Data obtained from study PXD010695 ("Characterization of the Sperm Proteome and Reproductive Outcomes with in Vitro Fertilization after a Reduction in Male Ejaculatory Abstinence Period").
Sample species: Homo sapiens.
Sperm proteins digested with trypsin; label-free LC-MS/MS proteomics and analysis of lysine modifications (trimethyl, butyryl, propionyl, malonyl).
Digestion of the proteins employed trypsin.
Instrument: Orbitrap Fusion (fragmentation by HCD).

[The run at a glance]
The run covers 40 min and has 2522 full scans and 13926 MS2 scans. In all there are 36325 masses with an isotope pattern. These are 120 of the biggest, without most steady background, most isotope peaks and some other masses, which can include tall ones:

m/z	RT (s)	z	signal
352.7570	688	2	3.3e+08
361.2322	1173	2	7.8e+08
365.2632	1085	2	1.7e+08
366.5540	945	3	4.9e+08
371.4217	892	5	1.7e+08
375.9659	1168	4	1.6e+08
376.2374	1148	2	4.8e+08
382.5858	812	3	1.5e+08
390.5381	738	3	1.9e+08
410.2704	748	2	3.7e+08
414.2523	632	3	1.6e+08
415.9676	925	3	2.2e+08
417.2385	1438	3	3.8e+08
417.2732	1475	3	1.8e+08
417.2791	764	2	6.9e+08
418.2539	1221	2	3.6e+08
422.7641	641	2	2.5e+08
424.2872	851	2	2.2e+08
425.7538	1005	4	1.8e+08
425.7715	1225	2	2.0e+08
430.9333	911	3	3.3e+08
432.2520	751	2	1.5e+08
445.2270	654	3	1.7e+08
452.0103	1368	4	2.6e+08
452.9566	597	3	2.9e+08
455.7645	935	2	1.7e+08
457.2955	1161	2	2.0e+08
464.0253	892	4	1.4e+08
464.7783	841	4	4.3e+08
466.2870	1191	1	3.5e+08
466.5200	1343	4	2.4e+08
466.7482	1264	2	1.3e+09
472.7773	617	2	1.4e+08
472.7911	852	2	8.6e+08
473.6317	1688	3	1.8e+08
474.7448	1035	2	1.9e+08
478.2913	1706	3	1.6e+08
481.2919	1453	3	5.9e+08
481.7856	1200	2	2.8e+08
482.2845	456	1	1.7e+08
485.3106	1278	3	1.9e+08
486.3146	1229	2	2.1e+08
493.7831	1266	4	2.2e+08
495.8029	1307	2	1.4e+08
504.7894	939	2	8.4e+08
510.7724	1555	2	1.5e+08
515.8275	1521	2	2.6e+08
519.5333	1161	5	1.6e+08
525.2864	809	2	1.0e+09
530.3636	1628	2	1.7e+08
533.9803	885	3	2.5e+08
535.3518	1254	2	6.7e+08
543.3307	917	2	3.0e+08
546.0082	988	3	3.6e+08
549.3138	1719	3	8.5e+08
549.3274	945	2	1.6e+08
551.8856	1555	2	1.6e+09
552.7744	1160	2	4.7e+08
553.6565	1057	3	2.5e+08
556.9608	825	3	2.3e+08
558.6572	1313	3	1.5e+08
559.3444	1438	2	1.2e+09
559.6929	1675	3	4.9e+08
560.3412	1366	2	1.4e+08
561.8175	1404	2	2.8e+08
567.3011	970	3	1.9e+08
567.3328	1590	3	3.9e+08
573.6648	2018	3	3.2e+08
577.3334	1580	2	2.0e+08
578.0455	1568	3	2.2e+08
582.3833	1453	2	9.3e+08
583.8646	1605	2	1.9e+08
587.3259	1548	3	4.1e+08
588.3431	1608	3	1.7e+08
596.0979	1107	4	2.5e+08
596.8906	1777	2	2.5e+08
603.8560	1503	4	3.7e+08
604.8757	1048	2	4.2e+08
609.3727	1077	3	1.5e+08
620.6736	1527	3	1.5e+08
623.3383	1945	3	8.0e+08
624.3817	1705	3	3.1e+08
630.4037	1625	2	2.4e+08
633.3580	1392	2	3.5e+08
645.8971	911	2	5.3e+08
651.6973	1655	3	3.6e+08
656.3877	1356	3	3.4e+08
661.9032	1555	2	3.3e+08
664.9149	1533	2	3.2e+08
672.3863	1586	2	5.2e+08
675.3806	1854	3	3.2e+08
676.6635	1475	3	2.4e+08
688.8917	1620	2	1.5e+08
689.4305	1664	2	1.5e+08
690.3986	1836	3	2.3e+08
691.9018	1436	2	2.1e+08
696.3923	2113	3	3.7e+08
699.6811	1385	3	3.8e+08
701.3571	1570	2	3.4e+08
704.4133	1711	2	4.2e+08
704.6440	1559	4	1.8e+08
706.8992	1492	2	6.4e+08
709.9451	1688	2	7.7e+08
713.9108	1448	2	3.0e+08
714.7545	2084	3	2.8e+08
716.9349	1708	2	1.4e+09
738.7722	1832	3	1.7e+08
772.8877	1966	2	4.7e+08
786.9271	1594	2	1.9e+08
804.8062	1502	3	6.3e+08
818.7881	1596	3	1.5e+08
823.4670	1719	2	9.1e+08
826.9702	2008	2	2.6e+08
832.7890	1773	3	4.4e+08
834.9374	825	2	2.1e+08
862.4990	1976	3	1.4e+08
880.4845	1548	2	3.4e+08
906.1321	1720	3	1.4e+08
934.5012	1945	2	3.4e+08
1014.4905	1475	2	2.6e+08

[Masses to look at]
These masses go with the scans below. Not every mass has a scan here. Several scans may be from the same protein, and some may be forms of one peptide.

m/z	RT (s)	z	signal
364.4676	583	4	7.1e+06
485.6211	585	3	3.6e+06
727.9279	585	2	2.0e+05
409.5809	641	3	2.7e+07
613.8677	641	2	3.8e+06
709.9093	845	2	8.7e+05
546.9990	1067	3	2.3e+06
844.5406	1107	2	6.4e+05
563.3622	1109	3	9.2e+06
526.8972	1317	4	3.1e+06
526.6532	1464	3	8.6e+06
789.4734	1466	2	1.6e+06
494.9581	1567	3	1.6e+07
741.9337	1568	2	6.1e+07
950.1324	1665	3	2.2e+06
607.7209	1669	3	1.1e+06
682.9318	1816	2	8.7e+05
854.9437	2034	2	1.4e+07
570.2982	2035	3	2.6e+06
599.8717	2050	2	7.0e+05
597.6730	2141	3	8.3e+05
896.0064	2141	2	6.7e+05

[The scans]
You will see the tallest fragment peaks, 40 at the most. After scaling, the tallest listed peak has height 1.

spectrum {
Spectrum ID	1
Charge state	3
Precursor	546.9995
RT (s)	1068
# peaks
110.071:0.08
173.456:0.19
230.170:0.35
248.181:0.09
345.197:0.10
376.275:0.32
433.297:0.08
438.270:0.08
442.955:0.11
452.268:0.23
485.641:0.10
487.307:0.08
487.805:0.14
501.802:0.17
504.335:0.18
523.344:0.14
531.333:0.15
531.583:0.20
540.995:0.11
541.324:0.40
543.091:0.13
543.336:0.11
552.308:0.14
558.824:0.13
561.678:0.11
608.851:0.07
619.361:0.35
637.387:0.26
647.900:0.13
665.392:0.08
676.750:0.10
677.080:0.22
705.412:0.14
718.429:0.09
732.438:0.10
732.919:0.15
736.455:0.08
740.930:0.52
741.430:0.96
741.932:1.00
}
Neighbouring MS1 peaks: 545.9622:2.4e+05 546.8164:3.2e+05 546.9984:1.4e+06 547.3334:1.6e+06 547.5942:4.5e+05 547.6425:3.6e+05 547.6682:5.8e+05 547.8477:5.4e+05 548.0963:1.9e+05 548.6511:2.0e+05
What it could be:
1) [+229.1629]-DK[+229.1629]NSVNFK[+229.1629] (prob. 99%)
Protein: X-ray repair cross-complementing protein 6 (XRCC6, P12956)
Fragment matches:
541.324: parent-NH3+++
230.170: tag ion
376.275: y1
637.387: y3
452.268: b4++
501.802: b5++
523.344: y2
558.824: b6++
647.900: y7++
540.995: parent-H2O+++
345.197: b1
736.455: y4

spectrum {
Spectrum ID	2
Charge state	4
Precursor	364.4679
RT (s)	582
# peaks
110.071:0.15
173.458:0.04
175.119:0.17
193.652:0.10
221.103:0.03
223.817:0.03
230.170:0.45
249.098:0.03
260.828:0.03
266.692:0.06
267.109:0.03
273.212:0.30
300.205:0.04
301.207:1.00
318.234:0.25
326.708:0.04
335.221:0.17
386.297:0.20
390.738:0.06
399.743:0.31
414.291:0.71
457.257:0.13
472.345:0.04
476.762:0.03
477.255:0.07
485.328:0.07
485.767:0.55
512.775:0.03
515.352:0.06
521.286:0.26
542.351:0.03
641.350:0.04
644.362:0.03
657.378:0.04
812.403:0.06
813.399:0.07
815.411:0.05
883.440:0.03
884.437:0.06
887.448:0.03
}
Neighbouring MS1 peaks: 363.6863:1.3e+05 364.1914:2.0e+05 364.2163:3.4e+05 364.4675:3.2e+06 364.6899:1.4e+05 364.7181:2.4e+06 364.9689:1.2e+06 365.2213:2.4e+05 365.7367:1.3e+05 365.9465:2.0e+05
What it could be:
1) [+229.1629]-AIAGDEHK[+229.1629]R (prob. 99%)
Protein: Serine/threonine-protein phosphatase 5 (PPP5C, P53041)
Fragment matches:
301.207: b1
414.291: b2
485.767: y6++
230.170: tag ion
399.743: y4++
273.212: a1
521.286: y7++
386.297: a2
175.119: y1
335.221: y3++
110.071: Imm-H
457.257: y5++
485.328: b3
477.255: y6-NH3++
266.692: y2++
515.352: y2-NH3
390.738: y4-H2O++
657.378: b5
326.708: y3-NH3++
249.098: int EH-H2O
542.351: b4
223.817: y3+++
512.775: y7-NH3++
476.762: y6-H2O++
267.109: int EH

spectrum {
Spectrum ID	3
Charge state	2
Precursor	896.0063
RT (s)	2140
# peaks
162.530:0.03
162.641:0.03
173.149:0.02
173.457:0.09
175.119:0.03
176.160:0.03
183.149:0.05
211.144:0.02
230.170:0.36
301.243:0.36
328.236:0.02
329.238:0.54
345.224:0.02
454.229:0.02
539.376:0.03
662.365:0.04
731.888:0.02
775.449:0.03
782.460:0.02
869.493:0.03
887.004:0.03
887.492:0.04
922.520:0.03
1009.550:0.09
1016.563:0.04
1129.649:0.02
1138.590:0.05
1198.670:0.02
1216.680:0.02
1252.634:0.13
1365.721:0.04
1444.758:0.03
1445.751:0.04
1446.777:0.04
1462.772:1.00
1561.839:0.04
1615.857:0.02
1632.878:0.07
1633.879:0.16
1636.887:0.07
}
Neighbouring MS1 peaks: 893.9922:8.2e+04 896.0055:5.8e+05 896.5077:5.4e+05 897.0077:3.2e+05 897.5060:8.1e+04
What it could be:
1) [+229.1629]-VPINESFISMVIGR (prob. 99%)
Protein: WASH complex subunit 5 (WASHC5, Q12768)
Fragment matches:
1462.772: y13
329.238: b1
301.243: a1
230.170: tag ion
1252.634: y11
1009.550: y9
183.149: int PI-CO
1138.590: y10
1365.721: y12
1445.751: y13-NH3
887.492: parent-NH3++
662.365: y6
1446.777: b11
1016.563: b7
922.520: y8
1444.758: y13-H2O
869.493: b6
175.119: y1
887.004: parent-H2O++
539.376: b3
775.449: y7
1216.680: b9
731.888: y13++
782.460: b5
211.144: int PI
345.224: y3
1198.670: b9-H2O
1129.649: b8
454.229: int PINE

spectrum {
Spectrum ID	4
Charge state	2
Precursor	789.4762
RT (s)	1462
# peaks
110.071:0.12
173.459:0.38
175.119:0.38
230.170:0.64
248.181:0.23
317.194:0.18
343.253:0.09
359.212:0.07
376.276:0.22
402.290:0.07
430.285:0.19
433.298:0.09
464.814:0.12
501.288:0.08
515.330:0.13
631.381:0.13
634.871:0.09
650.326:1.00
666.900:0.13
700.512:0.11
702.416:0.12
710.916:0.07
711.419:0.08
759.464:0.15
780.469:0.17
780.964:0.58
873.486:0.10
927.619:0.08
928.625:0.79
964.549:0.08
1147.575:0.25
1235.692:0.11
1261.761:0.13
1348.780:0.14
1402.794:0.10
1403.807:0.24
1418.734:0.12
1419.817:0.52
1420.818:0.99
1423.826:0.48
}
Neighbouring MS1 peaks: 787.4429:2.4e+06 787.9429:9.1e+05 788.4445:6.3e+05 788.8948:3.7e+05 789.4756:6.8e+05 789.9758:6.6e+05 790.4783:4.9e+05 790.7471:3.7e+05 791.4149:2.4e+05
What it could be:
1) [+229.1629]-LK[+229.1629]IDFGEAAR (prob. 99%)
Protein: Guanine nucleotide-binding protein G(i) subunit alpha-3 (GNAI3, P08754)
Fragment matches:
650.326: y6
928.625: b4
230.170: tag ion
780.964: parent-NH3++
175.119: y1
317.194: y3
780.469: parent-H2O++
666.900: b8++
1261.761: b7
631.381: b7++
702.416: b9++
1235.692: y9
700.512: b2
343.253: b1

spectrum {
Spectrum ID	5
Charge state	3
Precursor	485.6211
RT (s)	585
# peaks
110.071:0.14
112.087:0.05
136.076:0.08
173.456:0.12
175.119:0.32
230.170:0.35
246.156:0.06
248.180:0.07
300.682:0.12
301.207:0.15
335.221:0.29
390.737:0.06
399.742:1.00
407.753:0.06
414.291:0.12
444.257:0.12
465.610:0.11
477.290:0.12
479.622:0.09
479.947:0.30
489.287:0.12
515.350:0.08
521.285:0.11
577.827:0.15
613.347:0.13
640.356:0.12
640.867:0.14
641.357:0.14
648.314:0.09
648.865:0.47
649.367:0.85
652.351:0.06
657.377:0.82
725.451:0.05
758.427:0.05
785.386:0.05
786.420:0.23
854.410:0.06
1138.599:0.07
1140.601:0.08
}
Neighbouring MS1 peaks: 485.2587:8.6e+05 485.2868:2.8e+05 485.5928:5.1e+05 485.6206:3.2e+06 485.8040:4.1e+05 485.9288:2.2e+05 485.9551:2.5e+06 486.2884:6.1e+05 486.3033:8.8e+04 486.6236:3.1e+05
Same neutral mass as scan 2, at another charge and at about the same time. Shared peaks include that scan's b1, b2, b5, y1, y3++, y4++ and y7++.
What it could be:
1) [+229.1629]-AIAGDEHK[+229.1629]R (prob. 99%)
Protein: Serine/threonine-protein phosphatase 5 (PPP5C, P53041)
Fragment matches:
399.742: y4++
657.377: b5
230.170: tag ion
175.119: y1
479.947: parent-NH3+++
335.221: y3++
786.420: b6
301.207: b1
577.827: y8++
110.071: Imm-H
640.867: b8++
414.291: b2
521.285: y7++
479.622: parent-H2O+++
515.350: y2-NH3
390.737: y4-H2O++
112.087: Imm-R-NH3
758.427: a6

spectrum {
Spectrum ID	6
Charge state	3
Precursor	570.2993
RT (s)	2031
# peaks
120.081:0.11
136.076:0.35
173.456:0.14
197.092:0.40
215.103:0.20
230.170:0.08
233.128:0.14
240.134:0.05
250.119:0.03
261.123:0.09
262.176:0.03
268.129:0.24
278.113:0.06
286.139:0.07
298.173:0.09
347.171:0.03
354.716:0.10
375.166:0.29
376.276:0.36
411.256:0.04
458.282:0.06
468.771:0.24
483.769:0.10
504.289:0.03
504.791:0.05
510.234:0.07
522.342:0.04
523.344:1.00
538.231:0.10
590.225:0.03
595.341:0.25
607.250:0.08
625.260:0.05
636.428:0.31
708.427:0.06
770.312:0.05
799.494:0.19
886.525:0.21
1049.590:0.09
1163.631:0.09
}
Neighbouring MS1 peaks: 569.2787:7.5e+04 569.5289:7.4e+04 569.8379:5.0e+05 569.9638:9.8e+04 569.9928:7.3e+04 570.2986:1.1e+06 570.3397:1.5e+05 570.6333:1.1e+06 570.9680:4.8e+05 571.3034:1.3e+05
What it could be:
1) [+42.0106]-ATAPYNYSYIFK[+229.1629] (prob. 99%)
Protein: Ras-related protein Rab-14 (RAB14, P61106)
Fragment matches:
523.344: y2
197.092: b2-H2O
376.276: y1
136.076: Imm-Y
636.428: y3
375.166: int PYN
268.129: b3-H2O
886.525: y5
215.103: b2
799.494: y4
233.128: int PY-CO
120.081: Imm-F
538.231: int PYNY
261.123: int PY
1049.590: y6
1163.631: y7
230.170: tag ion
286.139: b3
278.113: int YN
625.260: int PYNYS
250.119: int YN-CO
262.176: y2++

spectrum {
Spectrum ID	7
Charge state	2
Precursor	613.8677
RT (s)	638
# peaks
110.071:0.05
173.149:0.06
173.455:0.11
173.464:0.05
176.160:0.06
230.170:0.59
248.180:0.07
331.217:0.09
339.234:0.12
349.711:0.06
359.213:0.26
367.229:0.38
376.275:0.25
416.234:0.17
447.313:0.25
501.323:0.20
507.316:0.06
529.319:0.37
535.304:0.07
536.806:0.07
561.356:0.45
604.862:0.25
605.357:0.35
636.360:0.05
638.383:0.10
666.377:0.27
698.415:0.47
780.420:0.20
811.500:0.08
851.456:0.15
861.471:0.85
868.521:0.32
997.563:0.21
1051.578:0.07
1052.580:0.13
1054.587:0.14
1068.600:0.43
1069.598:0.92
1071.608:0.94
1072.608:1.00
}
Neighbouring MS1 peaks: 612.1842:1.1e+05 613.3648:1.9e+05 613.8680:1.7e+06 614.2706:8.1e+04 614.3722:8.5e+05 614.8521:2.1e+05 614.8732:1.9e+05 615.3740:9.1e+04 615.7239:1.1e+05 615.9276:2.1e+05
What it could be:
1) [+229.1629]-EGLHNAK[+229.1629] (prob. 99%)
Protein: Hexokinase-1 (HK1, P19367)
Fragment matches:
230.170: tag ion
698.415: y4
561.356: y3
529.319: b3
605.357: parent-NH3++
868.521: y6
666.377: b4
359.213: b1
376.275: y1
604.862: parent-H2O++
447.313: y2
501.323: a3
780.420: b5
416.234: b2
851.456: b6
638.383: a4
331.217: a1
811.500: y5
349.711: y4++
110.071: Imm-H

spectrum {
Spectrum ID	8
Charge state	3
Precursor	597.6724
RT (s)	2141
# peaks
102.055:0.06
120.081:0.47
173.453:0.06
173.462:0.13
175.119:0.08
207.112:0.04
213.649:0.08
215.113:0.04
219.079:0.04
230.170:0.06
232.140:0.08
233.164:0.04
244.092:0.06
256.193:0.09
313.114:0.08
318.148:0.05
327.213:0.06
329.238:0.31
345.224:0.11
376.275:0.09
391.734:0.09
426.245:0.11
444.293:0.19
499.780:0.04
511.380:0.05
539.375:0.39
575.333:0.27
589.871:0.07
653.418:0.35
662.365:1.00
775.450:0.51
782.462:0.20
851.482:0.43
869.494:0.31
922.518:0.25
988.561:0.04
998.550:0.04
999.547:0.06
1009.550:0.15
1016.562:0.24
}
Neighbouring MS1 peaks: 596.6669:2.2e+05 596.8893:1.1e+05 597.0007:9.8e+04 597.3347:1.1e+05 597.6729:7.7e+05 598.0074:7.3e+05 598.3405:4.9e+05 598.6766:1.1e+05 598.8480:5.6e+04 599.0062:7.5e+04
The same neutral mass as scan 3, at another charge and at about the same time. Shared peaks include that scan's b6, b7, y1, y3, y6, y7, y8 and y9.
What it could be:
1) [+229.1629]-VPINESFISMVIGR (prob. 99%)
Protein: WASH complex subunit 5 (WASHC5, Q12768)
Fragment matches:
662.365: y6
775.450: y7
120.081: Imm-F
851.482: b6-H2O
539.375: b3
653.418: b4
869.494: b6
329.238: b1
575.333: y5
922.518: y8
1016.562: b7
782.462: b5
444.293: y4
1009.550: y9
345.224: y3
175.119: y1
232.140: y2
230.170: tag ion
102.055: Imm-E
327.213: y3-H2O
244.092: int NE
318.148: int SMV
511.380: a3
988.561: a7
219.079: int SM
998.550: b7-H2O
215.113: y2-NH3

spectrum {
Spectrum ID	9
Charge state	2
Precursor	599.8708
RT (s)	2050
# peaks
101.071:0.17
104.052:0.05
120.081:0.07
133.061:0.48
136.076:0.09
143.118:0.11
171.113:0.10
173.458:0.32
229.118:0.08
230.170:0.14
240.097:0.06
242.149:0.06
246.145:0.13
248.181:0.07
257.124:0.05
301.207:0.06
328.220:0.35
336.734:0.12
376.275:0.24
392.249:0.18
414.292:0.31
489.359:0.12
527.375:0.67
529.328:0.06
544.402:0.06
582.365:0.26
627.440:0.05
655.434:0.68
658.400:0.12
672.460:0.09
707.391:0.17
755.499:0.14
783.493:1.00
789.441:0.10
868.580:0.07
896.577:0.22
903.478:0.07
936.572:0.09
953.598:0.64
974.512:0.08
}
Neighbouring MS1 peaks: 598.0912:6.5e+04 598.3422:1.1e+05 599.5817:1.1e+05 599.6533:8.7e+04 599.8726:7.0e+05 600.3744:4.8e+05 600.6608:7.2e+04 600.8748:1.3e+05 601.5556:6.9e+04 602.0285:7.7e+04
What it could be:
1) [+229.1629]-AILQQLGLN (prob. 99%)
Protein: Hexokinase-1 (HK1, P19367)
Fragment matches:
783.493: b5
655.434: b4
527.375: b3
953.598: b7
133.061: y1
414.292: b2
896.577: b6
101.071: Imm-Q
230.170: tag ion
755.499: a5
246.145: y2
143.118: int LG-CO
171.113: int LG
936.572: b7-NH3
229.118: y2-NH3
868.580: a6
301.207: b1
242.149: int LQ
257.124: int QQ
627.440: a4

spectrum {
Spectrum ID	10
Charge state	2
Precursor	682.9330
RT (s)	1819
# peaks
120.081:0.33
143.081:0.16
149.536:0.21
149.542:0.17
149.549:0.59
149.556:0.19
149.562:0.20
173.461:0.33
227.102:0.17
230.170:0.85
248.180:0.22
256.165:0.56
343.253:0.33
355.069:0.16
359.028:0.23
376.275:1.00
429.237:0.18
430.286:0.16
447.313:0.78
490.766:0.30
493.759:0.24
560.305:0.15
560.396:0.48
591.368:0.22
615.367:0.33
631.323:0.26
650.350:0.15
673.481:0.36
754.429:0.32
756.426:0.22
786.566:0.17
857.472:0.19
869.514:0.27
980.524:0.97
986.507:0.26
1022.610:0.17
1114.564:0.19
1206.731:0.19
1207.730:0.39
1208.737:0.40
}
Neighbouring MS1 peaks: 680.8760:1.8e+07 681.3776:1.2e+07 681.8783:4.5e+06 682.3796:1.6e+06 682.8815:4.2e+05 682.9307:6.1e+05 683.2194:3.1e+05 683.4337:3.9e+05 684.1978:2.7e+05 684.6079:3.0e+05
What it could be:
1) [+229.1629]-LQLELYK[+229.1629] (prob. 50%)
2) other (prob. 50%)
Protein: Huntingtin (HTT, P42858), if the peptide is right
Fragment matches:
376.275: y1
230.170: tag ion
343.253: b1
1022.610: y6
Apparently also in the isolation window: [+229.1629]-VTGQNQEQFLLLAK[+229.1629], charge 3, m/z 683.07; its peaks: b2 430.286, y2 447.313, y3 560.396, b4 615.367, y4 673.481, y5 786.566, b6 857.472, b7 986.507, b8 1114.564

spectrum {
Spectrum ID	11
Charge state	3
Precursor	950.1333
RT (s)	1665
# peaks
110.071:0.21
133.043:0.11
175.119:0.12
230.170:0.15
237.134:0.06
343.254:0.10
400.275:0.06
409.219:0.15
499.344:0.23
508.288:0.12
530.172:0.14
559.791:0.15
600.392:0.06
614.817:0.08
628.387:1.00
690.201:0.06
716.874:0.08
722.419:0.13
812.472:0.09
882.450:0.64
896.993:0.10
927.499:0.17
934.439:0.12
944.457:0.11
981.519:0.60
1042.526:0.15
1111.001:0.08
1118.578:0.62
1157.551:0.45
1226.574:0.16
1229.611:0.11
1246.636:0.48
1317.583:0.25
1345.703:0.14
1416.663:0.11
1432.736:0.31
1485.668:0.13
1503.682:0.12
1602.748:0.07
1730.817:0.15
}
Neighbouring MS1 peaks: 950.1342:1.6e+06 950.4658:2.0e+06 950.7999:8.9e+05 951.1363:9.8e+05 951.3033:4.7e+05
What it could be:
1) [+229.1629]-LGVEPSDDDC[+57.0215]VSVQHVC[+57.0215]TIVSFR (prob. 99%)
Protein: Hexokinase-1 (HK1, P19367)
Fragment matches:
628.387: b4
882.450: y7
1118.578: y9
981.519: y8
1246.636: y10
1157.551: b9
1432.736: y12
1317.583: b10
499.344: b3
110.071: Imm-H
927.499: b7
559.791: y9++
230.170: tag ion
409.219: y3
1730.817: b14
1042.526: b8
530.172: int PSDDD
1345.703: y11
722.419: y6
1485.668: b12-H2O
508.288: y4
1503.682: b12
175.119: y1
934.439: b15++
1416.663: b11
944.457: parent-NH3+++
133.043: Imm-C(cam)
1229.611: y10-NH3
343.254: b1
812.472: b6
716.874: y12++
1111.001: y19++
614.817: y10-H2O++
1602.748: b13
600.392: a4
400.275: b2
237.134: int HV
690.201: int PSDDDC[+57.0215]

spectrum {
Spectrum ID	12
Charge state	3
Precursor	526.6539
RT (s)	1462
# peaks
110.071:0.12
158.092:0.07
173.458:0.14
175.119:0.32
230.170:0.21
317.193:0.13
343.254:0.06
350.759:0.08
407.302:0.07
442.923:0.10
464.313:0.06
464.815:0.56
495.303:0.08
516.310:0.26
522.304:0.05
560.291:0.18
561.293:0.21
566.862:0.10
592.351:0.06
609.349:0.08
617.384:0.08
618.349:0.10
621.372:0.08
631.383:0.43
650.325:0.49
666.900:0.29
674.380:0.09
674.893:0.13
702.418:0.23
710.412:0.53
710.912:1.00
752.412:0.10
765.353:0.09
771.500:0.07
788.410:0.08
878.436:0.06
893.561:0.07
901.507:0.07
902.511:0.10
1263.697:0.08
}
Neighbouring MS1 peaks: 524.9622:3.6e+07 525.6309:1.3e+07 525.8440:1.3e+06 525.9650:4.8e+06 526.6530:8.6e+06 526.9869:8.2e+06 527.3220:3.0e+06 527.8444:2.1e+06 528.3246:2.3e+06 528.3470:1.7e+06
Same neutral mass as scan 4, at another charge and at about the same time. The peaks in common include that scan's b1, b7++, b8++, b9++, y1, y3 and y6.
What it could be:
1) [+229.1629]-LK[+229.1629]IDFGEAAR (prob. 99%)
Protein: Guanine nucleotide-binding protein G(i) subunit alpha-3 (GNAI3, P08754)
Fragment matches:
464.815: b4++
650.325: y6
631.383: b7++
175.119: y1
666.900: b8++
702.418: b9++
230.170: tag ion
317.193: y3
618.349: y9++
566.862: b6++
765.353: y7
350.759: b2++
609.349: y9-H2O++
158.092: y1-NH3
407.302: b3++
878.436: y8
343.254: b1

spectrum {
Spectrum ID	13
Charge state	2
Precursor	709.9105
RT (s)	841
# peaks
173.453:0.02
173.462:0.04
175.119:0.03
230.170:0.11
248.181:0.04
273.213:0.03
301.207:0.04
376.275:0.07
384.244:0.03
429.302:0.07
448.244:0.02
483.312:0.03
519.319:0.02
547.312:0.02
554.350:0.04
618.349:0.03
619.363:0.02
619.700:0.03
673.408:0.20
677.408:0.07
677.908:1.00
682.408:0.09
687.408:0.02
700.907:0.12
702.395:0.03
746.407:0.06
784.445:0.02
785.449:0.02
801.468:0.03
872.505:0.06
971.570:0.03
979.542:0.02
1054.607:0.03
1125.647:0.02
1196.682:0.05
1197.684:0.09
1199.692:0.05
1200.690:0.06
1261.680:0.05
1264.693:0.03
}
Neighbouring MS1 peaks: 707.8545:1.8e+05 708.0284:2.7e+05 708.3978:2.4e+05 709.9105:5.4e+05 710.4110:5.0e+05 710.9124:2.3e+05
What it could be:
1) [+229.1629]-AM[+15.9949]VAQPAEK[+229.1629] (prob. 99%)
Protein: Protein Niban 1 (NIBAN1, Q9BZQ8)
Fragment matches:
677.908: parent-CH4SO++
673.408: y4
700.907: parent-H2O++
230.170: tag ion
682.408: b5-CH4SO
376.275: y1
746.407: b5
872.505: y6
301.207: b1
554.350: b4-CH4SO
1054.607: y8-CH4SO
971.570: y7
273.213: a1
618.349: b4
801.468: y5
483.312: b3-CH4SO
384.244: b2-CH4SO
979.542: b8-CH4SO
547.312: b3
784.445: y5-NH3
448.244: b2
519.319: a3

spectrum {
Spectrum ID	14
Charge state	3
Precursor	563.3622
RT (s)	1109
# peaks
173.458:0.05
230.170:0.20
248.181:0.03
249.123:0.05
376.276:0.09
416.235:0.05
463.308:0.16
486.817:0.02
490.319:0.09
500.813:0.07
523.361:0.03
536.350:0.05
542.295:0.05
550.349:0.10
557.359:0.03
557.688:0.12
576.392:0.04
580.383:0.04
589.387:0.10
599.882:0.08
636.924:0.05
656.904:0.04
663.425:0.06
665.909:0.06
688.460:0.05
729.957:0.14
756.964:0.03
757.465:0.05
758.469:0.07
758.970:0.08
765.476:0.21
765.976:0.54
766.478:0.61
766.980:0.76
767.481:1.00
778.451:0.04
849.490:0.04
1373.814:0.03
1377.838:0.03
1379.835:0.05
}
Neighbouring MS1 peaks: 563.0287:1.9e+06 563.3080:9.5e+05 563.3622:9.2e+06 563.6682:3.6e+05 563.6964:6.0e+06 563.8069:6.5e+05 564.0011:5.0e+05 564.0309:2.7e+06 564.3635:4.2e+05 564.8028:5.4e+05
What it could be:
1) [+229.1629]-GEINK[+229.1629]VVNK[+229.1629] (prob. 99%)
Protein: RuvB-like 1 (RUVBL1, Q9Y265)
Fragment matches:
230.170: tag ion
557.688: parent-NH3+++
589.387: y3
550.349: b6++
376.276: y1
490.319: y2
599.882: b7++
500.813: b5++
416.235: b2
636.924: y7++
688.460: y4
580.383: y6++
656.904: b8++
557.359: parent-H2O+++
523.361: y5++

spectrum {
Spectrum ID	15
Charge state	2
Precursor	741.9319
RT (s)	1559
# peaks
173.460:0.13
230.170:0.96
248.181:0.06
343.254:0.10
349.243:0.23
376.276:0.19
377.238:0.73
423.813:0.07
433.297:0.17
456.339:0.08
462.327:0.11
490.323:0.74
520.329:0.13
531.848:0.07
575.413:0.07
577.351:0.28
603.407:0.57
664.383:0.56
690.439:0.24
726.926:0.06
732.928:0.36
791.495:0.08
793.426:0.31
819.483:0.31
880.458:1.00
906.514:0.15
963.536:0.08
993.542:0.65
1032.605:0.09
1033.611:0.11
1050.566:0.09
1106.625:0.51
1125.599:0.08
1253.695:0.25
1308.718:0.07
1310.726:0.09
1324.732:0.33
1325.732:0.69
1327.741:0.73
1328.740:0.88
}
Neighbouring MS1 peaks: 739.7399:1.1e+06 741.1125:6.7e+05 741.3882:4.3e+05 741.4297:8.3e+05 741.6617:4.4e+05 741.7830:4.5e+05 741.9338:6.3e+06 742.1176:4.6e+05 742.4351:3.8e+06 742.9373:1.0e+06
What it could be:
1) [+229.1629]-FLLSESGSGK[+229.1629] (prob. 99%)
Protein: Hexokinase-1 (HK1, P19367)
Fragment matches:
880.458: y7
230.170: tag ion
490.323: b2
377.238: b1
993.542: y8
603.407: b3
664.383: y5
1106.625: y9
732.928: parent-H2O++
819.483: b5
793.426: y6
577.351: y4
690.439: b4
349.243: a1
376.276: y1
433.297: y2
906.514: b6
520.329: y3
462.327: a2
1050.566: b8
963.536: b7
575.413: a3

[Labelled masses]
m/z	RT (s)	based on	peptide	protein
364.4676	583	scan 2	[+229.1629]-AIAGDEHK[+229.1629]R	PPP5C
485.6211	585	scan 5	[+229.1629]-AIAGDEHK[+229.1629]R	PPP5C
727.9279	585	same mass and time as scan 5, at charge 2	[+229.1629]-AIAGDEHK[+229.1629]R	PPP5C
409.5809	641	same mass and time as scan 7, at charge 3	[+229.1629]-EGLHNAK[+229.1629]	HK1
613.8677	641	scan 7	[+229.1629]-EGLHNAK[+229.1629]	HK1
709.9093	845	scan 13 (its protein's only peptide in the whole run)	[+229.1629]-AM[+15.9949]VAQPAEK[+229.1629]	NIBAN1 (rests on one peptide)
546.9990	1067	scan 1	[+229.1629]-DK[+229.1629]NSVNFK[+229.1629]	XRCC6
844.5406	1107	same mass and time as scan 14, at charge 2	[+229.1629]-GEINK[+229.1629]VVNK[+229.1629]	RUVBL1
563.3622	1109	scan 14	[+229.1629]-GEINK[+229.1629]VVNK[+229.1629]	RUVBL1
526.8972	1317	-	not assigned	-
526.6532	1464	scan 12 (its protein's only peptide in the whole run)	[+229.1629]-LK[+229.1629]IDFGEAAR	GNAI3 (rests on one peptide)
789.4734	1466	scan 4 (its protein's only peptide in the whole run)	[+229.1629]-LK[+229.1629]IDFGEAAR	GNAI3 (rests on one peptide)
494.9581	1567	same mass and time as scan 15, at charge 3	[+229.1629]-FLLSESGSGK[+229.1629]	HK1
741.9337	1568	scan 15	[+229.1629]-FLLSESGSGK[+229.1629]	HK1
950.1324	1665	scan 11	[+229.1629]-LGVEPSDDDC[+57.0215]VSVQHVC[+57.0215]TIVSFR	HK1
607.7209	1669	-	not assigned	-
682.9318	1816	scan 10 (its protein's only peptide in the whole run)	[+229.1629]-LQLELYK[+229.1629] (only a guess)	HTT, if the peptide is right (rests on one peptide)
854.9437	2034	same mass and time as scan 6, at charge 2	[+42.0106]-ATAPYNYSYIFK[+229.1629]	RAB14
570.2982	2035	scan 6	[+42.0106]-ATAPYNYSYIFK[+229.1629]	RAB14
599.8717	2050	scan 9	[+229.1629]-AILQQLGLN	HK1
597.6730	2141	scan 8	[+229.1629]-VPINESFISMVIGR	WASHC5
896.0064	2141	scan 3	[+229.1629]-VPINESFISMVIGR	WASHC5

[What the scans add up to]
- Scans 7, 9, 11 and 15: 4 peptides of Hexokinase-1 (HK1, P19367). These scans cover residues 347-353, 359-381, 442-451 and 802-810 of its 917 residues.